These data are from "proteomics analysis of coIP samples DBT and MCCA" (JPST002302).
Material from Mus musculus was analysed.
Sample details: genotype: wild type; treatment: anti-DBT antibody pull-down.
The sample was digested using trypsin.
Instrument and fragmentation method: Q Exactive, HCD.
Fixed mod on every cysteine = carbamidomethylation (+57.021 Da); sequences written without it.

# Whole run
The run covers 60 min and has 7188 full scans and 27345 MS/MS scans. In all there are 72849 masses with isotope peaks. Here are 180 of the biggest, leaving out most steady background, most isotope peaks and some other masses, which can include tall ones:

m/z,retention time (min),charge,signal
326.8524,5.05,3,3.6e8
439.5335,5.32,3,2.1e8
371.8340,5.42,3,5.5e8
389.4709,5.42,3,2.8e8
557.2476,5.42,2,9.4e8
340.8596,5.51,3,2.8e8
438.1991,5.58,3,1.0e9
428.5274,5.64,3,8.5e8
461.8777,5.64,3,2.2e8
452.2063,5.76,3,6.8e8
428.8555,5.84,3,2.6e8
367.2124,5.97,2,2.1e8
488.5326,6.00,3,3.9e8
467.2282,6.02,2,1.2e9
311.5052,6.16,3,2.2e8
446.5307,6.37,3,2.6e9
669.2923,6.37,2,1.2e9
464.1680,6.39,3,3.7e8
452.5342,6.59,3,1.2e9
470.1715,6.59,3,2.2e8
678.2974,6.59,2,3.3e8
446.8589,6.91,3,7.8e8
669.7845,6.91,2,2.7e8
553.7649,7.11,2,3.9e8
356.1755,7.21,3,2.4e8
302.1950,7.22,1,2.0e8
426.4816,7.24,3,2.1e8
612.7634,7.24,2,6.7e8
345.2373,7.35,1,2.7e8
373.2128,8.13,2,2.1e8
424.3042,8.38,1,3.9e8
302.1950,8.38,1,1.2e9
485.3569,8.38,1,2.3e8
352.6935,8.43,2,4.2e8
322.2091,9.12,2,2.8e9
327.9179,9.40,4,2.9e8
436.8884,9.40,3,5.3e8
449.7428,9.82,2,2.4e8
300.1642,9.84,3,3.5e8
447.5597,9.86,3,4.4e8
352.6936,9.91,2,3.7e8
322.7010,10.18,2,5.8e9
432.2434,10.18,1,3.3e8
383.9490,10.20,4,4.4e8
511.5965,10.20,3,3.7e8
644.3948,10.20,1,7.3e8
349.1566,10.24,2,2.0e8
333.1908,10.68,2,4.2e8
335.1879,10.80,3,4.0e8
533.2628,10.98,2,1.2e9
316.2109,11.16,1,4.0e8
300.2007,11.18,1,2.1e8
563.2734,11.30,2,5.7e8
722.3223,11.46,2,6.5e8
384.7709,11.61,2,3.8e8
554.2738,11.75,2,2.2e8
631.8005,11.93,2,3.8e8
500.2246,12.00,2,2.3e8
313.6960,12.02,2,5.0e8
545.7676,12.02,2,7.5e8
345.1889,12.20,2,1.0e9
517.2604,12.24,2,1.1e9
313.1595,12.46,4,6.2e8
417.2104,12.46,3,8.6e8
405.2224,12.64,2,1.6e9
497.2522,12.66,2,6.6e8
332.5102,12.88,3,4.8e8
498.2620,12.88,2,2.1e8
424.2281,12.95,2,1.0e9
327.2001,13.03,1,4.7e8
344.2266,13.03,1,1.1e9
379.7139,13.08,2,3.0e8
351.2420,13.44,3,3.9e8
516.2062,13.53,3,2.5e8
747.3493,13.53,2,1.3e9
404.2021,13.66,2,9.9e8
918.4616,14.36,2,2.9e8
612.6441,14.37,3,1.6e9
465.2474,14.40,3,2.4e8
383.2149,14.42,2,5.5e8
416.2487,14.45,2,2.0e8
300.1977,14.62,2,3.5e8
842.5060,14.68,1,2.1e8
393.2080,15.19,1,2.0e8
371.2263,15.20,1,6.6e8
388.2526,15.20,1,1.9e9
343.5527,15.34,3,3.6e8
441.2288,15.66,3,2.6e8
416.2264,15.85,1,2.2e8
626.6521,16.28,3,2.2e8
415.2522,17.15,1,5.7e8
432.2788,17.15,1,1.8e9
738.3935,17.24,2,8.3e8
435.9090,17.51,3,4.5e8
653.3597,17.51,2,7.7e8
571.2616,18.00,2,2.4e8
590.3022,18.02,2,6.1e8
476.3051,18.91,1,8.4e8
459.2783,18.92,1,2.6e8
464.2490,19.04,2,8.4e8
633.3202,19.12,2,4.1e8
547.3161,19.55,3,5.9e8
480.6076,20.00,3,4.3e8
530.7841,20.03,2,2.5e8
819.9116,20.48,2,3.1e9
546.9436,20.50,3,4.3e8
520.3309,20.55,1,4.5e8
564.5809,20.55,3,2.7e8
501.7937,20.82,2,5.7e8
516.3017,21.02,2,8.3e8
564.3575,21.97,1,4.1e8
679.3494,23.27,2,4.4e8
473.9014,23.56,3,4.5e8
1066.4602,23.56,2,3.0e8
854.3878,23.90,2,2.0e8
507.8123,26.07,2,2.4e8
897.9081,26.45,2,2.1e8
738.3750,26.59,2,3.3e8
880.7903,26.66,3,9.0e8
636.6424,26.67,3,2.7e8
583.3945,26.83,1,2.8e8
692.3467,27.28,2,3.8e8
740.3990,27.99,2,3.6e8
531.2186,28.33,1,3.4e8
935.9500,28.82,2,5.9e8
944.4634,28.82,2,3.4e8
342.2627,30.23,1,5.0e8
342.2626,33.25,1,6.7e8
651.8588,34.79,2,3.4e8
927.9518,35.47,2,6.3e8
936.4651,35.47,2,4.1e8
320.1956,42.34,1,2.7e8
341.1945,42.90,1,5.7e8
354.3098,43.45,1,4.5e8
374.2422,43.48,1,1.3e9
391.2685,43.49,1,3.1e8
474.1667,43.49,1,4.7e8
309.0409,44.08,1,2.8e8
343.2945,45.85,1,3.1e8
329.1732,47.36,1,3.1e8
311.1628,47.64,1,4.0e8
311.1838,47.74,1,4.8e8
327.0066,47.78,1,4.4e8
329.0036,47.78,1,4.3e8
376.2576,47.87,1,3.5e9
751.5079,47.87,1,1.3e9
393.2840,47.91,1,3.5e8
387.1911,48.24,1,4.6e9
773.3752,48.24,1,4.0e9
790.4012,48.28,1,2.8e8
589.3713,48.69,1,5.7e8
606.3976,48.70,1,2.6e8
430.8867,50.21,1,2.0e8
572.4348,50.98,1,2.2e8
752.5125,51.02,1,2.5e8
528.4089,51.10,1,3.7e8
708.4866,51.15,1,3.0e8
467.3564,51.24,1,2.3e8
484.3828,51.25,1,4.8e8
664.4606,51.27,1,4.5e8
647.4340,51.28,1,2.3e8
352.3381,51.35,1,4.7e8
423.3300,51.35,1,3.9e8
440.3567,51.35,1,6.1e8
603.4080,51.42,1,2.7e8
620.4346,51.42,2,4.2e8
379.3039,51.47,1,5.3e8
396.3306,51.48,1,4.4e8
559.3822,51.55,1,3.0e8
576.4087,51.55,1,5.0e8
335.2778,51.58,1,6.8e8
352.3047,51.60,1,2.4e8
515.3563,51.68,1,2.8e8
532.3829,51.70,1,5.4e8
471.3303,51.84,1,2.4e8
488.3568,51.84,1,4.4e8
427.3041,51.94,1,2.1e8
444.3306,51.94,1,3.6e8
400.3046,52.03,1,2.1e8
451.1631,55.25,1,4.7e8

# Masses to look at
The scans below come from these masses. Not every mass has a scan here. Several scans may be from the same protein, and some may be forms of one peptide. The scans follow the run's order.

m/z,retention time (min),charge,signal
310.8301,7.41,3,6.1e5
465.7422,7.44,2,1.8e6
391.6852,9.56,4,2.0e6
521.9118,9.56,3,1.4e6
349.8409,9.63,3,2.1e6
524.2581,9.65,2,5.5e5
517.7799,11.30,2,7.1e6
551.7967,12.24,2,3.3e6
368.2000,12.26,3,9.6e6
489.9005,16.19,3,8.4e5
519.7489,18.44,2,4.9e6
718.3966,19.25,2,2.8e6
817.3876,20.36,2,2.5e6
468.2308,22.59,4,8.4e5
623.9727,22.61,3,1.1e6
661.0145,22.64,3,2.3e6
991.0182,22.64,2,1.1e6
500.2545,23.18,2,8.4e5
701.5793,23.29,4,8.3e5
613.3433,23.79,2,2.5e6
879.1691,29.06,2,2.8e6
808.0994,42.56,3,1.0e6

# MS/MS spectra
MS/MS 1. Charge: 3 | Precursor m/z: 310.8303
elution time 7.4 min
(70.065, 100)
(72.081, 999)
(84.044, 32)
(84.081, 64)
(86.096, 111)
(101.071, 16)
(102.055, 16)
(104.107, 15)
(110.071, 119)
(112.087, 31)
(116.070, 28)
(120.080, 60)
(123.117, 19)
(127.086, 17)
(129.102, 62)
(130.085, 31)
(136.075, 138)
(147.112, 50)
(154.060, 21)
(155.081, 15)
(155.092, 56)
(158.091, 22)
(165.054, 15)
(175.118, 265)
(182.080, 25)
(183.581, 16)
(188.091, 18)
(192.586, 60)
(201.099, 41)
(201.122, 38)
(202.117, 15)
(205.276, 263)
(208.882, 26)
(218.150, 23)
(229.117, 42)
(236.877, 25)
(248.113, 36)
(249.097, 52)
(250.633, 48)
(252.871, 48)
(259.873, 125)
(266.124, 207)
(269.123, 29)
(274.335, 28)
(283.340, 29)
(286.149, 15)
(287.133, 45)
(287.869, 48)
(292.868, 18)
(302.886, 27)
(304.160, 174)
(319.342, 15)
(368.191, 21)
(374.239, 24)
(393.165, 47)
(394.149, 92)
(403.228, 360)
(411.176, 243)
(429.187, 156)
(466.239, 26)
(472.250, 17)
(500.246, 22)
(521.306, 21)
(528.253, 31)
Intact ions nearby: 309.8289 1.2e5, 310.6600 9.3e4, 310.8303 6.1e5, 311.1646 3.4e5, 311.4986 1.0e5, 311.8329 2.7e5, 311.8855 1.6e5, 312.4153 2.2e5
Best candidate: HQYVVER
ID confidence: 90%
Close rivals: nothing close
Interpreted peaks:
(70.065, 100) <?>
(72.081, 999) <immonium V>
(84.044, 32) <immonium E-H2O>
(84.081, 64) <?>
(86.096, 111) <?>
(101.071, 16) <immonium Q>
(102.055, 16) <immonium E>
(104.107, 15) <?>
(110.071, 119) <immonium H>
(112.087, 31) <immonium R-NH3>
(116.070, 28) <?>
(120.080, 60) <?>
(123.117, 19) <?>
(127.086, 17) <?>
(129.102, 62) <?>
(130.085, 31) <?>
(136.075, 138) <immonium Y>
(147.112, 50) <?>
(154.060, 21) <?>
(155.081, 15) <?>
(155.092, 56) <?>
(158.091, 22) <y1-NH3>
(165.054, 15) <?>
(175.118, 265) <y1>
(182.080, 25) <?>
(183.581, 16) <?>
(188.091, 18) <?>
(192.586, 60) <?>
(201.099, 41) <?>
(201.122, 38) <int(VE-CO)>
(202.117, 15) <y3^2>
(205.276, 263) <?>
(208.882, 26) <?>
(218.150, 23) <?>
(229.117, 42) <int(VE)>
(236.877, 25) <?>
(248.113, 36) <b2-H2O>
(249.097, 52) <b2-NH3>
(250.633, 48) <?>
(252.871, 48) <?>
(259.873, 125) <?>
(266.124, 207) <b2>
(269.123, 29) <?>
(274.335, 28) <?>
(283.340, 29) <?>
(286.149, 15) <y2-H2O>
(287.133, 45) <y2-NH3>
(287.869, 48) <?>
(292.868, 18) <?>
(302.886, 27) <?>
(304.160, 174) <y2>
(319.342, 15) <?>
(368.191, 21) <?>
(374.239, 24) <?>
(393.165, 47) <?>
(394.149, 92) <?>
(403.228, 360) <y3>
(411.176, 243) <b3-H2O>
(429.187, 156) <b3>
(466.239, 26) <?>
(472.250, 17) <?>
(500.246, 22) <?>
(521.306, 21) <?>
(528.253, 31) <b4>

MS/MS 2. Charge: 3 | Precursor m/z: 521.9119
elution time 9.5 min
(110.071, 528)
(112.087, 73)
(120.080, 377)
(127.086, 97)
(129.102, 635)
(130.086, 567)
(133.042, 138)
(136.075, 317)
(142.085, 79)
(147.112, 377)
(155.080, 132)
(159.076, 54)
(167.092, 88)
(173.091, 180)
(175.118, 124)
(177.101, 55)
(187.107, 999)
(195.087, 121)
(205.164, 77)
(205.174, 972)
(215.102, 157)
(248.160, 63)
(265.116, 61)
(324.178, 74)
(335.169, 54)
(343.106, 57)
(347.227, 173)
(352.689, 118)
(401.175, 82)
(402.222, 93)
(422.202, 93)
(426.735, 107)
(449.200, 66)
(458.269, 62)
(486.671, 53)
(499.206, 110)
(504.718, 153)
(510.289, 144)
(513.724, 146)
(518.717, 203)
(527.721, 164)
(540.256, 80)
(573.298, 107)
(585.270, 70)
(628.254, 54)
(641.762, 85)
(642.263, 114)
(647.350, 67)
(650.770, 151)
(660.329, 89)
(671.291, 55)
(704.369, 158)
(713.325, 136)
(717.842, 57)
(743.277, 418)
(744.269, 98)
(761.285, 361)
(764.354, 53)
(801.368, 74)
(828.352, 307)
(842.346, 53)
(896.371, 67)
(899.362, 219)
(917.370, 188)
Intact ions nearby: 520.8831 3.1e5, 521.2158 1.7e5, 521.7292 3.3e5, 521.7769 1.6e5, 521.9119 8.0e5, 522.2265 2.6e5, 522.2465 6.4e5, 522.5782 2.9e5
Best candidate: EACREDVGHYTVK
ID confidence: 99%
Close rivals: nothing close
Interpreted peaks:
(110.071, 528) <immonium H>
(112.087, 73) <immonium R-NH3>
(120.080, 377) <?>
(127.086, 97) <?>
(129.102, 635) <y1-H2O>
(130.086, 567) <y1-NH3>
(133.042, 138) <immonium C(cam)>
(136.075, 317) <immonium Y>
(142.085, 79) <?>
(147.112, 377) <y1>
(155.080, 132) <?>
(159.076, 54) <?>
(167.092, 88) <int(GH-CO)>
(173.091, 180) <a2>
(175.118, 124) <?>
(177.101, 55) <?>
(187.107, 999) <int(DV-CO)>
(195.087, 121) <int(GH)>
(205.164, 77) <?>
(205.174, 972) <?>
(215.102, 157) <int(DV)>
(248.160, 63) <?>
(265.116, 61) <int(YT)>
(324.178, 74) <y5^2>
(335.169, 54) <?>
(343.106, 57) <b3-H2O>
(347.227, 173) <y3>
(352.689, 118) <y6^2>
(401.175, 82) <int(RED)>
(402.222, 93) <y7^2>
(422.202, 93) <?>
(426.735, 107) <?>
(449.200, 66) <?>
(458.269, 62) <?>
(486.671, 53) <?>
(499.206, 110) <b4-H2O>
(504.718, 153) <?>
(510.289, 144) <y4>
(513.724, 146) <?>
(518.717, 203) <b9-H2O^2>
(527.721, 164) <b9^2>
(540.256, 80) <?>
(573.298, 107) <?>
(585.270, 70) <?>
(628.254, 54) <?>
(641.762, 85) <?>
(642.263, 114) <?>
(647.350, 67) <y5>
(650.770, 151) <b11-H2O^2>
(660.329, 89) <?>
(671.291, 55) <?>
(704.369, 158) <y6>
(713.325, 136) <?>
(717.842, 57) <y12^2>
(743.277, 418) <b6-H2O>
(744.269, 98) <?>
(761.285, 361) <b6>
(764.354, 53) <?>
(801.368, 74) <?>
(828.352, 307) <?>
(842.346, 53) <b7-H2O>
(896.371, 67) <?>
(899.362, 219) <b8-H2O>
(917.370, 188) <b8>

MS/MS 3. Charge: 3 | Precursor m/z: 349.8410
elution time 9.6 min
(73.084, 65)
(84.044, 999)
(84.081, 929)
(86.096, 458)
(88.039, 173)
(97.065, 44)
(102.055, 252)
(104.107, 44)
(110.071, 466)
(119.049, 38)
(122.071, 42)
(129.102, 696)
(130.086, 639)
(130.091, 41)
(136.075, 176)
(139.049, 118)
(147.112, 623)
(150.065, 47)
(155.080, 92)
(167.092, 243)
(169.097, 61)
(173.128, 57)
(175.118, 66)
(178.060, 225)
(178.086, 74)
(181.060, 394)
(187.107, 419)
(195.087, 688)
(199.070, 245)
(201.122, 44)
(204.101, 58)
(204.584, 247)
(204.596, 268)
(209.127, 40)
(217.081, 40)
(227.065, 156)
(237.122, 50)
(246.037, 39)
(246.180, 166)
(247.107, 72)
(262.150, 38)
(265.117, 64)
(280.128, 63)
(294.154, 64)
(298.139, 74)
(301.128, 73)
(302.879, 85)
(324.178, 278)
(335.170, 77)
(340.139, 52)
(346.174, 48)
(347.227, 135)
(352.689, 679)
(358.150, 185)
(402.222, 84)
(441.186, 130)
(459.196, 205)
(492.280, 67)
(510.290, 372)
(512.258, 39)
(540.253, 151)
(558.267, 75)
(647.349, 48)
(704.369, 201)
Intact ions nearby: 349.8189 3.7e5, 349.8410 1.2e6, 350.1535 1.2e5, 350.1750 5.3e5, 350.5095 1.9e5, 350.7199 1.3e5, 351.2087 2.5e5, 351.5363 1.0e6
Against scan 2, the neutral mass is about 516.21 Da lighter. The peaks in common include that scan's y1, y3, y4, y5, y5^2, y6, y6^2 and y7^2.
Best candidate: EDVGHYTVK
ID confidence: 99%
Close rivals: nothing close
Interpreted peaks:
(73.084, 65) <?>
(84.044, 999) <immonium E-H2O>
(84.081, 929) <immonium K-NH3>
(86.096, 458) <?>
(88.039, 173) <immonium D>
(97.065, 44) <?>
(102.055, 252) <a1>
(104.107, 44) <?>
(110.071, 466) <immonium H>
(119.049, 38) <?>
(122.071, 42) <?>
(129.102, 696) <y1-H2O>
(130.086, 639) <y1-NH3>
(130.091, 41) <?>
(136.075, 176) <immonium Y>
(139.049, 118) <?>
(147.112, 623) <y1>
(150.065, 47) <?>
(155.080, 92) <?>
(167.092, 243) <?>
(169.097, 61) <?>
(173.128, 57) <?>
(175.118, 66) <?>
(178.060, 225) <?>
(178.086, 74) <?>
(181.060, 394) <?>
(187.107, 419) <?>
(195.087, 688) <?>
(199.070, 245) <?>
(201.122, 44) <?>
(204.101, 58) <?>
(204.584, 247) <?>
(204.596, 268) <?>
(209.127, 40) <?>
(217.081, 40) <a2>
(227.065, 156) <b2-H2O>
(237.122, 50) <?>
(246.037, 39) <?>
(246.180, 166) <y2>
(247.107, 72) <?>
(262.150, 38) <?>
(265.117, 64) <?>
(280.128, 63) <?>
(294.154, 64) <int(VGH)>
(298.139, 74) <?>
(301.128, 73) <?>
(302.879, 85) <?>
(324.178, 278) <y5^2>
(335.170, 77) <?>
(340.139, 52) <?>
(346.174, 48) <?>
(347.227, 135) <y3>
(352.689, 679) <y6^2>
(358.150, 185) <int(GHY)>
(402.222, 84) <y7^2>
(441.186, 130) <?>
(459.196, 205) <int(GHYT)>
(492.280, 67) <y4-H2O>
(510.290, 372) <y4>
(512.258, 39) <?>
(540.253, 151) <?>
(558.267, 75) <?>
(647.349, 48) <y5>
(704.369, 201) <y6>

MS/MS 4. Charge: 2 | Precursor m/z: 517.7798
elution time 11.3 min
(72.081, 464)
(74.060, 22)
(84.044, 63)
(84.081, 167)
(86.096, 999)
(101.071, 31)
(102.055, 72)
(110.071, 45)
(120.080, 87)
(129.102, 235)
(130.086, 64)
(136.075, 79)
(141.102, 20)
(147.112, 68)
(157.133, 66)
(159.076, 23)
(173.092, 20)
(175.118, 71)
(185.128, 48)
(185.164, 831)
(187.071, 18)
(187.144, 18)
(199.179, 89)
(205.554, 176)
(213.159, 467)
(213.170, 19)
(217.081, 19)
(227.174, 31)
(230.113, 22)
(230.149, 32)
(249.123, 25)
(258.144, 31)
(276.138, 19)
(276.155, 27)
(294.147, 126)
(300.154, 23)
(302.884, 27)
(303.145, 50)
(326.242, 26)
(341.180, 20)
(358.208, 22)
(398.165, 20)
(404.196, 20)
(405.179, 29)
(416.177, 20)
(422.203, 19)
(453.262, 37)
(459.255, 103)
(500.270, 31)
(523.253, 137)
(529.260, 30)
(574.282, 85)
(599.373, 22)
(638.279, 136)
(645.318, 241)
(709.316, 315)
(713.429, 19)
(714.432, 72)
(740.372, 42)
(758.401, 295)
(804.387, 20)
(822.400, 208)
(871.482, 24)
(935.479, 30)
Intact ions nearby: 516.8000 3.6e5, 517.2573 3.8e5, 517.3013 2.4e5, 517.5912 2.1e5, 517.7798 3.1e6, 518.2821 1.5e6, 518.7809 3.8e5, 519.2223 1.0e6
Best candidate: VLIADTQM(ox)K
ID confidence: 99%
Close rivals: nothing close
Interpreted peaks:
(72.081, 464) <immonium V>
(74.060, 22) <immonium T>
(84.044, 63) <immonium Q-NH3>
(84.081, 167) <immonium K-NH3>
(86.096, 999) <immonium L/I>
(101.071, 31) <immonium Q>
(102.055, 72) <?>
(110.071, 45) <?>
(120.080, 87) <?>
(129.102, 235) <y1-H2O>
(130.086, 64) <y1-NH3>
(136.075, 79) <?>
(141.102, 20) <?>
(147.112, 68) <y1>
(157.133, 66) <int(IA-CO)>
(159.076, 23) <int(AD-CO)>
(173.092, 20) <?>
(175.118, 71) <?>
(185.128, 48) <int(IA)>
(185.164, 831) <a2>
(187.071, 18) <int(AD)>
(187.144, 18) <?>
(199.179, 89) <int(LI-CO)>
(205.554, 176) <?>
(213.159, 467) <b2>
(213.170, 19) <?>
(217.081, 19) <int(DT)>
(227.174, 31) <int(LI)>
(230.113, 22) <int(TQ)>
(230.149, 32) <y2-CH4SO>
(249.123, 25) <?>
(258.144, 31) <?>
(276.138, 19) <y2-H2O>
(276.155, 27) <?>
(294.147, 126) <y2>
(300.154, 23) <int(IAD)>
(302.884, 27) <?>
(303.145, 50) <?>
(326.242, 26) <b3>
(341.180, 20) <?>
(358.208, 22) <y3-CH4SO>
(398.165, 20) <?>
(404.196, 20) <y3-H2O>
(405.179, 29) <y3-NH3>
(416.177, 20) <int(ADTQ)>
(422.203, 19) <y3>
(453.262, 37) <?>
(459.255, 103) <y4-CH4SO>
(500.270, 31) <?>
(523.253, 137) <y4>
(529.260, 30) <?>
(574.282, 85) <y5-CH4SO>
(599.373, 22) <?>
(638.279, 136) <y5>
(645.318, 241) <y6-CH4SO>
(709.316, 315) <y6>
(713.429, 19) <?>
(714.432, 72) <?>
(740.372, 42) <?>
(758.401, 295) <y7-CH4SO>
(804.387, 20) <y7-H2O>
(822.400, 208) <y7>
(871.482, 24) <y8-CH4SO>
(935.479, 30) <y8>

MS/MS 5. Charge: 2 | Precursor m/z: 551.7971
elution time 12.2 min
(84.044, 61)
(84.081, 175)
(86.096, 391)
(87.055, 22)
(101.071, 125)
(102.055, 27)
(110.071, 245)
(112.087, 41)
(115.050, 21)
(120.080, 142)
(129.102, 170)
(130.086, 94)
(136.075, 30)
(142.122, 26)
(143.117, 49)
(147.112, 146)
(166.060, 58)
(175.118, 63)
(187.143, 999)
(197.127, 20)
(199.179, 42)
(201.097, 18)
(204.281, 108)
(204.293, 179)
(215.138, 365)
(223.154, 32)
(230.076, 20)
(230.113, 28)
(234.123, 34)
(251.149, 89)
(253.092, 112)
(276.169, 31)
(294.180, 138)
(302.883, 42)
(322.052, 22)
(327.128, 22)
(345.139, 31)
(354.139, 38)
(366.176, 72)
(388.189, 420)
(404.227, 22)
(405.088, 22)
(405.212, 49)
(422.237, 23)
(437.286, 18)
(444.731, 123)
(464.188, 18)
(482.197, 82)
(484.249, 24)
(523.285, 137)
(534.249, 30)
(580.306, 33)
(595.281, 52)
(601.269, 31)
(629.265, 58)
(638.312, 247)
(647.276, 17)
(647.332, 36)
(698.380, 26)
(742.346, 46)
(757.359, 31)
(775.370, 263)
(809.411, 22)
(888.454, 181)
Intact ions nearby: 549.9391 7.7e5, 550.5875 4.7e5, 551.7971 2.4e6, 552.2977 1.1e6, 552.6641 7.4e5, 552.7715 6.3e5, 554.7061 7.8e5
Best candidate: TIIHDTQFK
ID confidence: 99%
Close rivals: nothing close
Interpreted peaks:
(84.044, 61) <immonium Q-NH3>
(84.081, 175) <immonium K-NH3>
(86.096, 391) <immonium L/I>
(87.055, 22) <?>
(101.071, 125) <immonium Q>
(102.055, 27) <?>
(110.071, 245) <immonium H>
(112.087, 41) <?>
(115.050, 21) <?>
(120.080, 142) <immonium F>
(129.102, 170) <y1-H2O>
(130.086, 94) <y1-NH3>
(136.075, 30) <?>
(142.122, 26) <?>
(143.117, 49) <?>
(147.112, 146) <y1>
(166.060, 58) <?>
(175.118, 63) <?>
(187.143, 999) <a2>
(197.127, 20) <b2-H2O>
(199.179, 42) <?>
(201.097, 18) <?>
(204.281, 108) <?>
(204.293, 179) <?>
(215.138, 365) <b2>
(223.154, 32) <int(IH-CO)>
(230.076, 20) <?>
(230.113, 28) <int(TQ)>
(234.123, 34) <?>
(251.149, 89) <int(IH)>
(253.092, 112) <int(HD)>
(276.169, 31) <y2-H2O>
(294.180, 138) <y2>
(302.883, 42) <?>
(322.052, 22) <?>
(327.128, 22) <int(DTQ-H2O)>
(345.139, 31) <int(DTQ)>
(354.139, 38) <int(HDT)>
(366.176, 72) <int(IHD)>
(388.189, 420) <y6^2>
(404.227, 22) <y3-H2O>
(405.088, 22) <?>
(405.212, 49) <b7^2>
(422.237, 23) <y3>
(437.286, 18) <?>
(444.731, 123) <y7^2>
(464.188, 18) <?>
(482.197, 82) <int(HDTQ)>
(484.249, 24) <?>
(523.285, 137) <y4>
(534.249, 30) <?>
(580.306, 33) <b5>
(595.281, 52) <?>
(601.269, 31) <?>
(629.265, 58) <?>
(638.312, 247) <y5>
(647.276, 17) <?>
(647.332, 36) <?>
(698.380, 26) <?>
(742.346, 46) <?>
(757.359, 31) <y6-H2O>
(775.370, 263) <y6>
(809.411, 22) <b7>
(888.454, 181) <y7>

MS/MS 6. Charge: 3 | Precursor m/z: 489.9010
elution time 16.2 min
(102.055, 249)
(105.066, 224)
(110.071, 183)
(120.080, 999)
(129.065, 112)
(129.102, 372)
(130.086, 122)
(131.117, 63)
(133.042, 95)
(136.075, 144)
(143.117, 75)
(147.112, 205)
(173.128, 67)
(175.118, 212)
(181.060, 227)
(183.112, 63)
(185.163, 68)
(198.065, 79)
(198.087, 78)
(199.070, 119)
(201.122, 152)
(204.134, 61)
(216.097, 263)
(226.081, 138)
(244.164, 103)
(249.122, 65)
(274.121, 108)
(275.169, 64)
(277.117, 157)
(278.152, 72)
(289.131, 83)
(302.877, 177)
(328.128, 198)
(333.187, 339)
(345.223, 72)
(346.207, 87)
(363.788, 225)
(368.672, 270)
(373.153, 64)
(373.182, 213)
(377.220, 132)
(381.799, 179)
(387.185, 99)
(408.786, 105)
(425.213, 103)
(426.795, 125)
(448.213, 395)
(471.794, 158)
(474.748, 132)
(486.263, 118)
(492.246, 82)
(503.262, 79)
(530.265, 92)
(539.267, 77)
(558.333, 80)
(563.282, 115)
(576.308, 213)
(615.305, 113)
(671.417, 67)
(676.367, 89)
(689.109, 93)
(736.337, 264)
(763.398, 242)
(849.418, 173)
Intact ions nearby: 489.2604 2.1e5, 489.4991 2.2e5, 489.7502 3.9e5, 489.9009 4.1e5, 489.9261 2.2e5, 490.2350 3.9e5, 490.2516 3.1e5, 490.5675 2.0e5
Best candidate: ENFEVLCKDGTR
ID confidence: 99%
Close rivals: nothing close
Interpreted peaks:
(102.055, 249) <a1>
(105.066, 224) <?>
(110.071, 183) <?>
(120.080, 999) <immonium F>
(129.065, 112) <?>
(129.102, 372) <?>
(130.086, 122) <?>
(131.117, 63) <?>
(133.042, 95) <immonium C(cam)>
(136.075, 144) <?>
(143.117, 75) <?>
(147.112, 205) <?>
(173.128, 67) <?>
(175.118, 212) <y1>
(181.060, 227) <?>
(183.112, 63) <?>
(185.163, 68) <?>
(198.065, 79) <?>
(198.087, 78) <?>
(199.070, 119) <?>
(201.122, 152) <?>
(204.134, 61) <?>
(216.097, 263) <a2>
(226.081, 138) <b2-H2O>
(244.164, 103) <?>
(249.122, 65) <?>
(274.121, 108) <?>
(275.169, 64) <?>
(277.117, 157) <?>
(278.152, 72) <?>
(289.131, 83) <?>
(302.877, 177) <?>
(328.128, 198) <?>
(333.187, 339) <y3>
(345.223, 72) <?>
(346.207, 87) <?>
(363.788, 225) <?>
(368.672, 270) <y6^2>
(373.153, 64) <b3-H2O>
(373.182, 213) <?>
(377.220, 132) <?>
(381.799, 179) <?>
(387.185, 99) <?>
(408.786, 105) <?>
(425.213, 103) <y7^2>
(426.795, 125) <?>
(448.213, 395) <y4>
(471.794, 158) <?>
(474.748, 132) <y8^2>
(486.263, 118) <?>
(492.246, 82) <?>
(503.262, 79) <?>
(530.265, 92) <y9-H2O^2>
(539.267, 77) <y9^2>
(558.333, 80) <?>
(563.282, 115) <?>
(576.308, 213) <y5>
(615.305, 113) <?>
(671.417, 67) <?>
(676.367, 89) <?>
(689.109, 93) <?>
(736.337, 264) <y6>
(763.398, 242) <?>
(849.418, 173) <y7>

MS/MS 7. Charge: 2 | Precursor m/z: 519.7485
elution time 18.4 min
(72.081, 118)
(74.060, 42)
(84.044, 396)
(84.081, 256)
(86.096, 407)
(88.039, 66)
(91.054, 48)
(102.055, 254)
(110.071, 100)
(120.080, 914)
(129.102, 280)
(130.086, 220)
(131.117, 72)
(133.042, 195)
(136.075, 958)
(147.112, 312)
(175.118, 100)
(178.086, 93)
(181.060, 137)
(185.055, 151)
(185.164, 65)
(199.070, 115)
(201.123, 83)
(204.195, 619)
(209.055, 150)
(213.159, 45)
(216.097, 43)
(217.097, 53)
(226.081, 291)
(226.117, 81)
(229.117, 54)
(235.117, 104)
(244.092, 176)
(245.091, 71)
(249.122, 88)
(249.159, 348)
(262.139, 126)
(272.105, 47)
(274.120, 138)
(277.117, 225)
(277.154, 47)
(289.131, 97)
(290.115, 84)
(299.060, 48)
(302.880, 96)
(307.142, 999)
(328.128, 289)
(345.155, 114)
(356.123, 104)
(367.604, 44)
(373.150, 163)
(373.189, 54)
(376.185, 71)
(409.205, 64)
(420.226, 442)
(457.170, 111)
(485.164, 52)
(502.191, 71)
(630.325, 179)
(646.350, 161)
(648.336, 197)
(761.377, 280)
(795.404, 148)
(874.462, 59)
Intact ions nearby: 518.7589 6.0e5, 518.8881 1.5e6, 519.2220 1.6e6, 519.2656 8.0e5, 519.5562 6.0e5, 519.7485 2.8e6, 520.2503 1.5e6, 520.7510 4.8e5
Compared with scan 6, this peptide measures about 429.20 Da lighter. Moved by the same mass: scan 6's y5 to 147.112 (y1 here), y6 to 307.142 (y2 here), y7 to 420.226 (y3 here).
Best candidate: ENFEVLCK
ID confidence: 99%
Close rivals: nothing close
Interpreted peaks:
(72.081, 118) <immonium V>
(74.060, 42) <?>
(84.044, 396) <immonium E-H2O>
(84.081, 256) <immonium K-NH3>
(86.096, 407) <immonium L/I>
(88.039, 66) <?>
(91.054, 48) <?>
(102.055, 254) <a1>
(110.071, 100) <?>
(120.080, 914) <immonium F>
(129.102, 280) <y1-H2O>
(130.086, 220) <y1-NH3>
(131.117, 72) <?>
(133.042, 195) <immonium C(cam)>
(136.075, 958) <?>
(147.112, 312) <y1>
(175.118, 100) <?>
(178.086, 93) <?>
(181.060, 137) <?>
(185.055, 151) <?>
(185.164, 65) <int(VL-CO)>
(199.070, 115) <?>
(201.123, 83) <int(EV-CO)>
(204.195, 619) <?>
(209.055, 150) <?>
(213.159, 45) <int(VL)>
(216.097, 43) <a2>
(217.097, 53) <?>
(226.081, 291) <b2-H2O>
(226.117, 81) <?>
(229.117, 54) <int(EV)>
(235.117, 104) <?>
(244.092, 176) <b2>
(245.091, 71) <?>
(249.122, 88) <int(FE-CO)>
(249.159, 348) <?>
(262.139, 126) <?>
(272.105, 47) <?>
(274.120, 138) <int(LC)>
(277.117, 225) <int(FE)>
(277.154, 47) <?>
(289.131, 97) <y2-H2O>
(290.115, 84) <y2-NH3>
(299.060, 48) <?>
(302.880, 96) <?>
(307.142, 999) <y2>
(328.128, 289) <?>
(345.155, 114) <?>
(356.123, 104) <?>
(367.604, 44) <?>
(373.150, 163) <b3-H2O>
(373.189, 54) <int(VLC)>
(376.185, 71) <int(FEV)>
(409.205, 64) <?>
(420.226, 442) <y3>
(457.170, 111) <?>
(485.164, 52) <?>
(502.191, 71) <b4-H2O>
(630.325, 179) <y5-H2O>
(646.350, 161) <?>
(648.336, 197) <y5>
(761.377, 280) <?>
(795.404, 148) <y6>
(874.462, 59) <?>

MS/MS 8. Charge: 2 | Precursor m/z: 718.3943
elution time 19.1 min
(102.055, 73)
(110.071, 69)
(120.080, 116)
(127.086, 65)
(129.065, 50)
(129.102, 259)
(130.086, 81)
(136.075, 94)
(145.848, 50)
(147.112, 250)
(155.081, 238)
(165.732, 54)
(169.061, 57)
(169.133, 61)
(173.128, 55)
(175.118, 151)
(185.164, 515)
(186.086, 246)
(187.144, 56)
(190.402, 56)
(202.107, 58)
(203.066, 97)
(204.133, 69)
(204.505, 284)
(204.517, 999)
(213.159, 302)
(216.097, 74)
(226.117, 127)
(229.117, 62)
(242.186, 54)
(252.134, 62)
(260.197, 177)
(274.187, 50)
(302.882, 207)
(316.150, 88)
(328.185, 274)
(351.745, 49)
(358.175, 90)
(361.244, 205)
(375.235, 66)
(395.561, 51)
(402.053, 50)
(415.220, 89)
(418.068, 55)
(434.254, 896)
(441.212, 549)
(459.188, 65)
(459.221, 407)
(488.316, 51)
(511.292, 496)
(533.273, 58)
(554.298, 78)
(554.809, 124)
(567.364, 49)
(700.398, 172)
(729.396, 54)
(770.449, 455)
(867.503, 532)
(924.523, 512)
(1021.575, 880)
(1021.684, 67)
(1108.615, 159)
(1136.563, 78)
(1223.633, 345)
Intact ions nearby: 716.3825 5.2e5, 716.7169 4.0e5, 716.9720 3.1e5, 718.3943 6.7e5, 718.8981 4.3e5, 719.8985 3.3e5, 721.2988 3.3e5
Best candidate: VLDSPGPPANITVR
ID confidence: 99%
Close rivals: nothing close
Interpreted peaks:
(102.055, 73) <?>
(110.071, 69) <?>
(120.080, 116) <?>
(127.086, 65) <int(PG-CO)>
(129.065, 50) <?>
(129.102, 259) <?>
(130.086, 81) <?>
(136.075, 94) <?>
(145.848, 50) <?>
(147.112, 250) <?>
(155.081, 238) <int(PG)>
(165.732, 54) <?>
(169.061, 57) <?>
(169.133, 61) <?>
(173.128, 55) <?>
(175.118, 151) <y1>
(185.164, 515) <a2>
(186.086, 246) <int(AN)>
(187.144, 56) <?>
(190.402, 56) <?>
(202.107, 58) <?>
(203.066, 97) <int(DS)>
(204.133, 69) <?>
(204.505, 284) <?>
(204.517, 999) <?>
(213.159, 302) <b2>
(216.097, 74) <?>
(226.117, 127) <?>
(229.117, 62) <int(LD)>
(242.186, 54) <?>
(252.134, 62) <int(PGP)>
(260.197, 177) <?>
(274.187, 50) <y2>
(302.882, 207) <?>
(316.150, 88) <int(LDS)>
(328.185, 274) <b3>
(351.745, 49) <?>
(358.175, 90) <?>
(361.244, 205) <?>
(375.235, 66) <y3>
(395.561, 51) <?>
(402.053, 50) <?>
(415.220, 89) <b4>
(418.068, 55) <?>
(434.254, 896) <y8^2>
(441.212, 549) <?>
(459.188, 65) <?>
(459.221, 407) <?>
(488.316, 51) <y4>
(511.292, 496) <y10^2>
(533.273, 58) <?>
(554.298, 78) <?>
(554.809, 124) <y11^2>
(567.364, 49) <?>
(700.398, 172) <?>
(729.396, 54) <?>
(770.449, 455) <y7>
(867.503, 532) <y8>
(924.523, 512) <y9>
(1021.575, 880) <y10>
(1021.684, 67) <?>
(1108.615, 159) <y11>
(1136.563, 78) <?>
(1223.633, 345) <y12>

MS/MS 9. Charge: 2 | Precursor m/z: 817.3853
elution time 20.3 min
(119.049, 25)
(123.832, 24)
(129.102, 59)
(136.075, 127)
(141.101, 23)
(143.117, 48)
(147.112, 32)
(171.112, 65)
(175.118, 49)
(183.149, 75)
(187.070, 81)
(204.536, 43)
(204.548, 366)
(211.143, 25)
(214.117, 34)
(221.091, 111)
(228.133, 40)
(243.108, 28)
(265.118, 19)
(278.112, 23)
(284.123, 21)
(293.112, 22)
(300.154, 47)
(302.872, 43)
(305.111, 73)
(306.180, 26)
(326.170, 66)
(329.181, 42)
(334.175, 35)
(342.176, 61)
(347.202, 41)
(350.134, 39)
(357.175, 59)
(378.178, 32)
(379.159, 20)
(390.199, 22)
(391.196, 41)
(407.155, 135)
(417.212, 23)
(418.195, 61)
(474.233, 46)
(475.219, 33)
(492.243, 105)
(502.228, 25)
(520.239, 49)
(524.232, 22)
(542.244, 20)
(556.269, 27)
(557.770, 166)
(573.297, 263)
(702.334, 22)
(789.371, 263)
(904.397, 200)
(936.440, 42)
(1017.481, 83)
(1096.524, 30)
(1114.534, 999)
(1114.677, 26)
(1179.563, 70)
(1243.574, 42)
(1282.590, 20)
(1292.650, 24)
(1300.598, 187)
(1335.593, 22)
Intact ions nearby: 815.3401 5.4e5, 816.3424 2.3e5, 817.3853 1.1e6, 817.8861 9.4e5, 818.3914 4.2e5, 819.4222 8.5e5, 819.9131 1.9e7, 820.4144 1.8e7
Best candidate: YGIGEPLDSEPETAR
ID confidence: 99%
Close rivals: nothing close
Interpreted peaks:
(119.049, 25) <?>
(123.832, 24) <?>
(129.102, 59) <?>
(136.075, 127) <immonium Y>
(141.101, 23) <?>
(143.117, 48) <int(GI-CO)>
(147.112, 32) <?>
(171.112, 65) <int(GI)>
(175.118, 49) <y1>
(183.149, 75) <int(PL-CO)>
(187.070, 81) <int(GE)>
(204.536, 43) <?>
(204.548, 366) <?>
(211.143, 25) <int(PL)>
(214.117, 34) <?>
(221.091, 111) <b2>
(228.133, 40) <int(GIG)>
(243.108, 28) <?>
(265.118, 19) <?>
(278.112, 23) <?>
(284.123, 21) <int(GEP)>
(293.112, 22) <?>
(300.154, 47) <int(IGE)>
(302.872, 43) <?>
(305.111, 73) <?>
(306.180, 26) <a3>
(326.170, 66) <int(PLD)>
(329.181, 42) <?>
(334.175, 35) <b3>
(342.176, 61) <?>
(347.202, 41) <y3>
(350.134, 39) <?>
(357.175, 59) <int(GIGE)>
(378.178, 32) <?>
(379.159, 20) <?>
(390.199, 22) <?>
(391.196, 41) <b4>
(407.155, 135) <?>
(417.212, 23) <?>
(418.195, 61) <?>
(474.233, 46) <?>
(475.219, 33) <?>
(492.243, 105) <a5>
(502.228, 25) <b5-H2O>
(520.239, 49) <b5>
(524.232, 22) <?>
(542.244, 20) <int(PLDSE)>
(556.269, 27) <y5-NH3>
(557.770, 166) <y10^2>
(573.297, 263) <y5>
(702.334, 22) <y6>
(789.371, 263) <y7>
(904.397, 200) <y8>
(936.440, 42) <?>
(1017.481, 83) <y9>
(1096.524, 30) <y10-H2O>
(1114.534, 999) <y10>
(1114.677, 26) <?>
(1179.563, 70) <?>
(1243.574, 42) <y11>
(1282.590, 20) <y12-H2O>
(1292.650, 24) <?>
(1300.598, 187) <y12>
(1335.593, 22) <?>

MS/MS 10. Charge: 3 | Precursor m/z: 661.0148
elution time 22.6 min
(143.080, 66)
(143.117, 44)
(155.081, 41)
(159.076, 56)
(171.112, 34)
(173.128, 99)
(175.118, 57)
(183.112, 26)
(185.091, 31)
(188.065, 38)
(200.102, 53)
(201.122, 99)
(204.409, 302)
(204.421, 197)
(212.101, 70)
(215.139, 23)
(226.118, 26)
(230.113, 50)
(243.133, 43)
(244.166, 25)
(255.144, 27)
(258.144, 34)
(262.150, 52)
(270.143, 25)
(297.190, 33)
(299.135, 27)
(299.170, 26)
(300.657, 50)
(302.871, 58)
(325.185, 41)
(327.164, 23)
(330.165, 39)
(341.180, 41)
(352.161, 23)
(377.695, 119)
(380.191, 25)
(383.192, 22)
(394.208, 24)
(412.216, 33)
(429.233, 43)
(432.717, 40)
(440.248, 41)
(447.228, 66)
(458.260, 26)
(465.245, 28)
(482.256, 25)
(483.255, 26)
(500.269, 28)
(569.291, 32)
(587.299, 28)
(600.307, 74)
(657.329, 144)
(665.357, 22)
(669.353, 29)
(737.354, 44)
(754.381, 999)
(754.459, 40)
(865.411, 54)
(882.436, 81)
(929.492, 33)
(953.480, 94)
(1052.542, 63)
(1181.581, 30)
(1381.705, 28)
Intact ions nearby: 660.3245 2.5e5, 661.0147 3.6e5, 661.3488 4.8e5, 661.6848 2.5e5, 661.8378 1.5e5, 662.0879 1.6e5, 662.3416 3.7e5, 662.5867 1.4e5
Best candidate: AASISAVSLEVAQPGPSSGPR
ID confidence: 99%
Close rivals: nothing close
Interpreted peaks:
(143.080, 66) <b2>
(143.117, 44) <int(AV-CO)>
(155.081, 41) <int(PG)>
(159.076, 56) <int(AS)>
(171.112, 34) <int(AV)>
(173.128, 99) <int(SI-CO)>
(175.118, 57) <y1>
(183.112, 26) <int(SI-H2O)>
(185.091, 31) <int(PS)>
(188.065, 38) <?>
(200.102, 53) <y4-NH3^2>
(201.122, 99) <int(SI)>
(204.409, 302) <?>
(204.421, 197) <?>
(212.101, 70) <b3-H2O>
(215.139, 23) <int(LE-CO)>
(226.118, 26) <int(QP)>
(230.113, 50) <b3>
(243.133, 43) <int(LE)>
(244.166, 25) <?>
(255.144, 27) <y2-NH3>
(258.144, 34) <int(SAV)>
(262.150, 52) <?>
(270.143, 25) <?>
(297.190, 33) <?>
(299.135, 27) <?>
(299.170, 26) <int(VAQ)>
(300.657, 50) <y6^2>
(302.871, 58) <?>
(325.185, 41) <b4-H2O>
(327.164, 23) <?>
(330.165, 39) <int(SLE)>
(341.180, 41) <?>
(352.161, 23) <?>
(377.695, 119) <y8^2>
(380.191, 25) <int(QPGP)>
(383.192, 22) <?>
(394.208, 24) <?>
(412.216, 33) <b5-H2O>
(429.233, 43) <int(VSLE)>
(432.717, 40) <y9-H2O^2>
(440.248, 41) <?>
(447.228, 66) <?>
(458.260, 26) <?>
(465.245, 28) <?>
(482.256, 25) <?>
(483.255, 26) <b6-H2O>
(500.269, 28) <?>
(569.291, 32) <?>
(587.299, 28) <?>
(600.307, 74) <y6>
(657.329, 144) <y7>
(665.357, 22) <?>
(669.353, 29) <b8-H2O>
(737.354, 44) <y8-NH3>
(754.381, 999) <y8>
(754.459, 40) <?>
(865.411, 54) <y9-NH3>
(882.436, 81) <y9>
(929.492, 33) <b10>
(953.480, 94) <y10>
(1052.542, 63) <y11>
(1181.581, 30) <y12>
(1381.705, 28) <?>

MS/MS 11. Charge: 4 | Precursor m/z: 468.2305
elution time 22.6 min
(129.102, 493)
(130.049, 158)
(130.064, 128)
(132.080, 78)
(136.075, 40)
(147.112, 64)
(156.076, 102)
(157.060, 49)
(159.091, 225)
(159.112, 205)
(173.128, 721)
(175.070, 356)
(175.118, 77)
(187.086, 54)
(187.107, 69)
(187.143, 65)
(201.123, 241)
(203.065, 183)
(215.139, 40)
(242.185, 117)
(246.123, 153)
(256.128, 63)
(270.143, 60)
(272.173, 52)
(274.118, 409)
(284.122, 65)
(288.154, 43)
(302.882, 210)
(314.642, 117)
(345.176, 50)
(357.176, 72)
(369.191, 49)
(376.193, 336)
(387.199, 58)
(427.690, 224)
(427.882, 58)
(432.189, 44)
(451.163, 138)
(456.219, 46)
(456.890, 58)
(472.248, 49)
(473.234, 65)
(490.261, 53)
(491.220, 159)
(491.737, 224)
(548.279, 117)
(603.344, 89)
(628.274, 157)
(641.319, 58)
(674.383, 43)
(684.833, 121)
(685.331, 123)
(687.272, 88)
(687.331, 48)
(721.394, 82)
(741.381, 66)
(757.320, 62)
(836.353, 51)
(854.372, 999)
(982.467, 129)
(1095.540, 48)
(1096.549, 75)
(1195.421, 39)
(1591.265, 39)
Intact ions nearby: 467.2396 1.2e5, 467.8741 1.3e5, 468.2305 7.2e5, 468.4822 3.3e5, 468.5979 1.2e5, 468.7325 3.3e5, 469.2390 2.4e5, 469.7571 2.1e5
Best candidate: DSVSLSWLKPEHDGGSR
ID confidence: 99%
Close rivals: nothing close
Interpreted peaks:
(129.102, 493) <?>
(130.049, 158) <?>
(130.064, 128) <?>
(132.080, 78) <?>
(136.075, 40) <?>
(147.112, 64) <?>
(156.076, 102) <?>
(157.060, 49) <?>
(159.091, 225) <immonium W>
(159.112, 205) <int(SV-CO)>
(173.128, 721) <int(SL-CO)>
(175.070, 356) <a2>
(175.118, 77) <y1>
(187.086, 54) <?>
(187.107, 69) <int(SV)>
(187.143, 65) <?>
(201.123, 241) <int(SL)>
(203.065, 183) <b2>
(215.139, 40) <?>
(242.185, 117) <int(LK)>
(246.123, 153) <int(SW-CO)>
(256.128, 63) <?>
(270.143, 60) <int(SLS-H2O)>
(272.173, 52) <?>
(274.118, 409) <int(SW)>
(284.122, 65) <b3-H2O>
(288.154, 43) <int(SLS)>
(302.882, 210) <?>
(314.642, 117) <y6^2>
(345.176, 50) <?>
(357.176, 72) <?>
(369.191, 49) <int(LSW-H2O)>
(376.193, 336) <y4>
(387.199, 58) <int(LSW)>
(427.690, 224) <y8^2>
(427.882, 58) <y11^3>
(432.189, 44) <?>
(451.163, 138) <?>
(456.219, 46) <?>
(456.890, 58) <y12^3>
(472.248, 49) <?>
(473.234, 65) <?>
(490.261, 53) <?>
(491.220, 159) <y5>
(491.737, 224) <y9^2>
(548.279, 117) <y10^2>
(603.344, 89) <?>
(628.274, 157) <y6>
(641.319, 58) <y11^2>
(674.383, 43) <?>
(684.833, 121) <y12^2>
(685.331, 123) <y12^2 iso1>
(687.272, 88) <?>
(687.331, 48) <?>
(721.394, 82) <?>
(741.381, 66) <y13^2>
(757.320, 62) <y7>
(836.353, 51) <?>
(854.372, 999) <y8>
(982.467, 129) <y9>
(1095.540, 48) <?>
(1096.549, 75) <?>
(1195.421, 39) <?>
(1591.265, 39) <?>

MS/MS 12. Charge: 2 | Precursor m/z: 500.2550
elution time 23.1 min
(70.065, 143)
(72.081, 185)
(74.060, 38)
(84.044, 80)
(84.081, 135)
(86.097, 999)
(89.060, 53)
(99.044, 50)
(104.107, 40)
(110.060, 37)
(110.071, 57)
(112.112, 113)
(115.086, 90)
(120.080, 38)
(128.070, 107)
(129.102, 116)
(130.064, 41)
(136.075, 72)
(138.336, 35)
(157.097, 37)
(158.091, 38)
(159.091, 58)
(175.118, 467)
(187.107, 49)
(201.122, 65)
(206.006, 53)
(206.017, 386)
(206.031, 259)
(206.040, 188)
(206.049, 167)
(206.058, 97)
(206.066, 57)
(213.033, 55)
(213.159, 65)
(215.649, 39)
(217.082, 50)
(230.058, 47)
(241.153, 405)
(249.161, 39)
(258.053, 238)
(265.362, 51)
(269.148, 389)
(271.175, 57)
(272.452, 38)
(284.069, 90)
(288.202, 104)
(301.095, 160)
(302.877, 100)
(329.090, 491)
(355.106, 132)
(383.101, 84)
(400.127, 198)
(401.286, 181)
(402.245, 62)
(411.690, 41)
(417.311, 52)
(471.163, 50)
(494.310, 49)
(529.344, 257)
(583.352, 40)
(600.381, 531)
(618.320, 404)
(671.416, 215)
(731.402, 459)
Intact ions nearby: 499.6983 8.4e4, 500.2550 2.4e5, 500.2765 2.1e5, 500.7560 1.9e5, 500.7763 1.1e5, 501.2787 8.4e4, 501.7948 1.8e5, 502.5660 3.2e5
Best candidate: CN(-nh3)AAAQLIR
ID confidence: 75%
Close rivals: nothing close
Interpreted peaks:
(70.065, 143) <?>
(72.081, 185) <?>
(74.060, 38) <?>
(84.044, 80) <immonium Q-NH3>
(84.081, 135) <?>
(86.097, 999) <immonium L/I>
(89.060, 53) <?>
(99.044, 50) <?>
(104.107, 40) <?>
(110.060, 37) <?>
(110.071, 57) <?>
(112.112, 113) <?>
(115.086, 90) <?>
(120.080, 38) <?>
(128.070, 107) <?>
(129.102, 116) <?>
(130.064, 41) <?>
(136.075, 72) <?>
(138.336, 35) <?>
(157.097, 37) <?>
(158.091, 38) <y1-NH3>
(159.091, 58) <?>
(175.118, 467) <y1>
(187.107, 49) <?>
(201.122, 65) <?>
(206.006, 53) <?>
(206.017, 386) <?>
(206.031, 259) <?>
(206.040, 188) <?>
(206.049, 167) <?>
(206.058, 97) <?>
(206.066, 57) <?>
(213.033, 55) <?>
(213.159, 65) <?>
(215.649, 39) <?>
(217.082, 50) <?>
(230.058, 47) <a2>
(241.153, 405) <?>
(249.161, 39) <?>
(258.053, 238) <b2>
(265.362, 51) <?>
(269.148, 389) <?>
(271.175, 57) <y2-NH3>
(272.452, 38) <?>
(284.069, 90) <?>
(288.202, 104) <y2>
(301.095, 160) <a3>
(302.877, 100) <?>
(329.090, 491) <b3>
(355.106, 132) <?>
(383.101, 84) <b4-NH3>
(400.127, 198) <b4>
(401.286, 181) <y3>
(402.245, 62) <?>
(411.690, 41) <?>
(417.311, 52) <?>
(471.163, 50) <b5>
(494.310, 49) <?>
(529.344, 257) <y4>
(583.352, 40) <y5-NH3>
(600.381, 531) <y5>
(618.320, 404) <?>
(671.416, 215) <y6>
(731.402, 459) <?>

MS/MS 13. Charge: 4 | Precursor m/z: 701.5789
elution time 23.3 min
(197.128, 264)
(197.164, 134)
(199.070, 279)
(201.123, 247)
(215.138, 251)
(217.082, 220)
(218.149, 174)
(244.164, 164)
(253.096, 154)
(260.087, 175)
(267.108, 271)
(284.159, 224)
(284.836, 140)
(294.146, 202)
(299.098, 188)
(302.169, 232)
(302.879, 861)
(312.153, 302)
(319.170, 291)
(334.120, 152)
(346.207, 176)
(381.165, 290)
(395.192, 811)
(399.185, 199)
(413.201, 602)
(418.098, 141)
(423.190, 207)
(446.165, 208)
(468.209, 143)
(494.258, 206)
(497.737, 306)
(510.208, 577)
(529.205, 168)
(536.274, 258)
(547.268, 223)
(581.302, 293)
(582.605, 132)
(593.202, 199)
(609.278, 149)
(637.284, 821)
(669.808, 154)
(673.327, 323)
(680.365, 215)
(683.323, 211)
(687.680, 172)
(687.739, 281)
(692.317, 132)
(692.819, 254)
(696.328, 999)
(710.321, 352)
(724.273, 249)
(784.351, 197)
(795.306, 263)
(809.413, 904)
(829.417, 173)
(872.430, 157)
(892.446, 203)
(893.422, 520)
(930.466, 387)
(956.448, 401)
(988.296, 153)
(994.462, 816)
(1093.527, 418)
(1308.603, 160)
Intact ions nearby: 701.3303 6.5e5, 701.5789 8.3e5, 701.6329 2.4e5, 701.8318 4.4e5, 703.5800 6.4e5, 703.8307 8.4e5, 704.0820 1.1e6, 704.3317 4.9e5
Best candidate: ESITVGWHEPVSN(deam)GGSAVTGYHLEM(ox)K at M+1
ID confidence: 90%
Close rivals: nothing close
Interpreted peaks:
(197.128, 264) <?>
(197.164, 134) <?>
(199.070, 279) <b2-H2O>
(201.123, 247) <?>
(215.138, 251) <?>
(217.082, 220) <b2>
(218.149, 174) <?>
(244.164, 164) <?>
(253.096, 154) <?>
(260.087, 175) <int(SN(deam)G)>
(267.108, 271) <?>
(284.159, 224) <int(PVS)>
(284.836, 140) <?>
(294.146, 202) <y2>
(299.098, 188) <?>
(302.169, 232) <a3>
(302.879, 861) <?>
(312.153, 302) <b3-H2O>
(319.170, 291) <?>
(334.120, 152) <?>
(346.207, 176) <?>
(381.165, 290) <int(GWH)>
(395.192, 811) <?>
(399.185, 199) <int(PVSN(deam))>
(413.201, 602) <b4-H2O>
(418.098, 141) <?>
(423.190, 207) <y3>
(446.165, 208) <?>
(468.209, 143) <?>
(494.258, 206) <?>
(497.737, 306) <y8^2>
(510.208, 577) <int(GWHE)>
(529.205, 168) <?>
(536.274, 258) <y4>
(547.268, 223) <y9^2>
(581.302, 293) <?>
(582.605, 132) <?>
(593.202, 199) <?>
(609.278, 149) <?>
(637.284, 821) <?>
(669.808, 154) <?>
(673.327, 323) <y5>
(680.365, 215) <?>
(683.323, 211) <y13^2>
(687.680, 172) <?>
(687.739, 281) <?>
(692.317, 132) <?>
(692.819, 254) <?>
(696.328, 999) <?>
(710.321, 352) <b13-H2O^2>
(724.273, 249) <?>
(784.351, 197) <y15^2>
(795.306, 263) <?>
(809.413, 904) <?>
(829.417, 173) <y7-CH4SO>
(872.430, 157) <?>
(892.446, 203) <?>
(893.422, 520) <y7>
(930.466, 387) <y8-CH4SO>
(956.448, 401) <?>
(988.296, 153) <?>
(994.462, 816) <y8>
(1093.527, 418) <y9>
(1308.603, 160) <y12>

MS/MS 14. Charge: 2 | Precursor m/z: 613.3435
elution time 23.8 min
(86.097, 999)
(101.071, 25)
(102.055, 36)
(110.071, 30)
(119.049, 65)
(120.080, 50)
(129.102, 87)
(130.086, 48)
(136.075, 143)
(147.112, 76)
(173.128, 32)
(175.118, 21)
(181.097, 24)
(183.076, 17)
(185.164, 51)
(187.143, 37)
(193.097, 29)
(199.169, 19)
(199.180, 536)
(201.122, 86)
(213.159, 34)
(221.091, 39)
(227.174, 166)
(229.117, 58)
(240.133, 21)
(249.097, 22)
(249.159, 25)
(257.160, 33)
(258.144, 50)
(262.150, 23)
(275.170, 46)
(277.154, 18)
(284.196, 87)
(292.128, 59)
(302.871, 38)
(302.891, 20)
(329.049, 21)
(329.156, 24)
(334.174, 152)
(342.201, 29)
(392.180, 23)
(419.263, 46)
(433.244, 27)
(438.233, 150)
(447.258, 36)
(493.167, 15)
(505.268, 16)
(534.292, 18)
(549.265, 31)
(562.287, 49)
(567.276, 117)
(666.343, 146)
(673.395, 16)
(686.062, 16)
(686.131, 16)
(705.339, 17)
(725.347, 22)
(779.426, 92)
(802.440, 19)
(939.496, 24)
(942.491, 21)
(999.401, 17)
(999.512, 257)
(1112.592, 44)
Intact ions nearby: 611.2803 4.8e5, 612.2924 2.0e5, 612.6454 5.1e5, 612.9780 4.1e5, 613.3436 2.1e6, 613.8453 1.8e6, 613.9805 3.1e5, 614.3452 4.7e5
Best candidate: ILGYIVEYQK
ID confidence: 99%
Close rivals: nothing close
Interpreted peaks:
(86.097, 999) <immonium L/I>
(101.071, 25) <immonium Q>
(102.055, 36) <immonium E>
(110.071, 30) <?>
(119.049, 65) <?>
(120.080, 50) <?>
(129.102, 87) <y1-H2O>
(130.086, 48) <y1-NH3>
(136.075, 143) <immonium Y>
(147.112, 76) <y1>
(173.128, 32) <?>
(175.118, 21) <?>
(181.097, 24) <?>
(183.076, 17) <?>
(185.164, 51) <int(IV-CO)>
(187.143, 37) <?>
(193.097, 29) <int(GY-CO)>
(199.169, 19) <?>
(199.180, 536) <a2>
(201.122, 86) <int(VE-CO)>
(213.159, 34) <int(IV)>
(221.091, 39) <int(GY)>
(227.174, 166) <b2>
(229.117, 58) <int(VE)>
(240.133, 21) <?>
(249.097, 22) <?>
(249.159, 25) <int(YI-CO)>
(257.160, 33) <y2-H2O>
(258.144, 50) <y2-NH3>
(262.150, 23) <?>
(275.170, 46) <y2>
(277.154, 18) <int(YI)>
(284.196, 87) <b3>
(292.128, 59) <int(YQ)>
(302.871, 38) <?>
(302.891, 20) <?>
(329.049, 21) <?>
(329.156, 24) <?>
(334.174, 152) <int(LGY)>
(342.201, 29) <int(IVE)>
(392.180, 23) <int(VEY)>
(419.263, 46) <a4>
(433.244, 27) <int(GYIV)>
(438.233, 150) <y3>
(447.258, 36) <b4>
(493.167, 15) <?>
(505.268, 16) <?>
(534.292, 18) <?>
(549.265, 31) <y4-H2O>
(562.287, 49) <?>
(567.276, 117) <y4>
(666.343, 146) <y5>
(673.395, 16) <?>
(686.062, 16) <?>
(686.131, 16) <?>
(705.339, 17) <?>
(725.347, 22) <?>
(779.426, 92) <y6>
(802.440, 19) <?>
(939.496, 24) <?>
(942.491, 21) <y7>
(999.401, 17) <?>
(999.512, 257) <y8>
(1112.592, 44) <y9>

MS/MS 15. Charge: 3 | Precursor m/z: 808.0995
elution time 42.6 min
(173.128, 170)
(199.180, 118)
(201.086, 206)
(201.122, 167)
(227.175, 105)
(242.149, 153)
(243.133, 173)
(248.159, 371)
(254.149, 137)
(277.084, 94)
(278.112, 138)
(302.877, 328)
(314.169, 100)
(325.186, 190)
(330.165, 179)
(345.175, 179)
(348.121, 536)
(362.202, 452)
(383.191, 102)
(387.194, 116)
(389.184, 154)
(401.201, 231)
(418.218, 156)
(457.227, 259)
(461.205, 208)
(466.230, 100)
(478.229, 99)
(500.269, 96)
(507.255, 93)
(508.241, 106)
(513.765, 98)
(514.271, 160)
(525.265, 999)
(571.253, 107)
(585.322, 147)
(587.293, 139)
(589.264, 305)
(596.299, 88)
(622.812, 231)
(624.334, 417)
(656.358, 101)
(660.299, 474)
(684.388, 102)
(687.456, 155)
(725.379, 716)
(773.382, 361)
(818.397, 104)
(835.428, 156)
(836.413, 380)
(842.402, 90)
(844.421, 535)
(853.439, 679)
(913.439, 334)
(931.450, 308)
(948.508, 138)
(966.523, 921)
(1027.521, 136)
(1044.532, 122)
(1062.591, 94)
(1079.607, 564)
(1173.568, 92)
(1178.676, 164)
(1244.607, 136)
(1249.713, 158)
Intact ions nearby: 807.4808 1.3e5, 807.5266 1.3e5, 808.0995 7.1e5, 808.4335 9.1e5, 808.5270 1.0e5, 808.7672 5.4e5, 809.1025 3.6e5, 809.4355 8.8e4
Best candidate: AEM(ox)LQALASLEAVLLQTVYNTK
ID confidence: 99%
Close rivals: nothing close
Interpreted peaks:
(173.128, 170) <int(SL-CO)>
(199.180, 118) <int(LL-CO)>
(201.086, 206) <b2>
(201.122, 167) <int(SL)>
(227.175, 105) <int(LL)>
(242.149, 153) <int(LQ)>
(243.133, 173) <int(LE)>
(248.159, 371) <y2>
(254.149, 137) <?>
(277.084, 94) <int(EM(ox))>
(278.112, 138) <int(YN)>
(302.877, 328) <?>
(314.169, 100) <int(LEA)>
(325.186, 190) <?>
(330.165, 179) <int(SLE)>
(345.175, 179) <y3-NH3>
(348.121, 536) <b3>
(362.202, 452) <y3>
(383.191, 102) <?>
(387.194, 116) <?>
(389.184, 154) <int(M(ox)LQ)>
(401.201, 231) <int(ASLE)>
(418.218, 156) <y7-H2O^2>
(457.227, 259) <?>
(461.205, 208) <b4>
(466.230, 100) <?>
(478.229, 99) <int(TVYN)>
(500.269, 96) <?>
(507.255, 93) <y4-H2O>
(508.241, 106) <y4-NH3>
(513.765, 98) <?>
(514.271, 160) <?>
(525.265, 999) <y4>
(571.253, 107) <b5-H2O>
(585.322, 147) <?>
(587.293, 139) <?>
(589.264, 305) <b5>
(596.299, 88) <b6-CH4SO>
(622.812, 231) <?>
(624.334, 417) <y5>
(656.358, 101) <?>
(660.299, 474) <b6>
(684.388, 102) <?>
(687.456, 155) <?>
(725.379, 716) <y6>
(773.382, 361) <b7>
(818.397, 104) <?>
(835.428, 156) <y7-H2O>
(836.413, 380) <y7-NH3>
(842.402, 90) <?>
(844.421, 535) <b8>
(853.439, 679) <y7>
(913.439, 334) <b9-H2O>
(931.450, 308) <b9>
(948.508, 138) <y8-H2O>
(966.523, 921) <y8>
(1027.521, 136) <?>
(1044.532, 122) <b10>
(1062.591, 94) <?>
(1079.607, 564) <y9>
(1173.568, 92) <b11>
(1178.676, 164) <y10>
(1244.607, 136) <b12>
(1249.713, 158) <y11>

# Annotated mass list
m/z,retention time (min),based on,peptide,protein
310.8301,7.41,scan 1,HQYVVER,Ttn
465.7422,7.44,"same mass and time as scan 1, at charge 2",HQYVVER,Ttn
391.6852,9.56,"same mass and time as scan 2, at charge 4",EACREDVGHYTVK,Ttn
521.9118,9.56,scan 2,EACREDVGHYTVK,Ttn
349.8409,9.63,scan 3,EDVGHYTVK,Ttn
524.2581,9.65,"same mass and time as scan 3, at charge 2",EDVGHYTVK,Ttn
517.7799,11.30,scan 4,VLIADTQM(ox)K,Ttn
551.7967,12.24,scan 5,TIIHDTQFK,Ttn
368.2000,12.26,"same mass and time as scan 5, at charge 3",TIIHDTQFK,Ttn
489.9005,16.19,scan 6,ENFEVLCKDGTR,"TF of Bos taurus, a contaminant"
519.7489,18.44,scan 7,ENFEVLCK,"TF of Bos taurus, a contaminant"
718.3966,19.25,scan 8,VLDSPGPPANITVR,Ttn
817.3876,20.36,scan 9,YGIGEPLDSEPETAR,Ttn
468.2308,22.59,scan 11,DSVSLSWLKPEHDGGSR,Ttn
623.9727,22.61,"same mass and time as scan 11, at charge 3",DSVSLSWLKPEHDGGSR,Ttn
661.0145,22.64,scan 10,AASISAVSLEVAQPGPSSGPR,a variant or close relative of Hspg2
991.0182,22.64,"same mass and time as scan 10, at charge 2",AASISAVSLEVAQPGPSSGPR,a variant or close relative of Hspg2
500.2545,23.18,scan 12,CN(-nh3)AAAQLIR (uncertain),"Ttn, if the peptide is right"
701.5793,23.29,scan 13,ESITVGWHEPVSN(deam)GGSAVTGYHLEM(ox)K at M+1,Ttn
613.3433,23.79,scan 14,ILGYIVEYQK,Ttn
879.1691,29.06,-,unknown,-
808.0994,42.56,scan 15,AEM(ox)LQALASLEAVLLQTVYNTK,Hspg2

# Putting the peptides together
- Scans 1, 2, 3, 4, 5, 8, 9, 11, 13 and 14: 10 peptides of Titin (Ttn, A2ASS6). These scans cover residues 3200-3206, 18086-18100, 18933-18942, 23998-24010, 25264-25272, 27428-27436, 28063-28076, 28178-28194 and 28473-28498 of its 35213 residues. Scan 12 may belong here too.
- Scans 6 and 7: 2 peptides of Serotransferrin (TF, Q29443, Bos taurus), a common contaminant. These scans cover residues 583-594 of its 704 residues.
- Scans 10 and 15: 2 peptides of Basement membrane-specific heparan sulfate proteoglycan core protein (Hspg2, Q05793) or of its close relatives.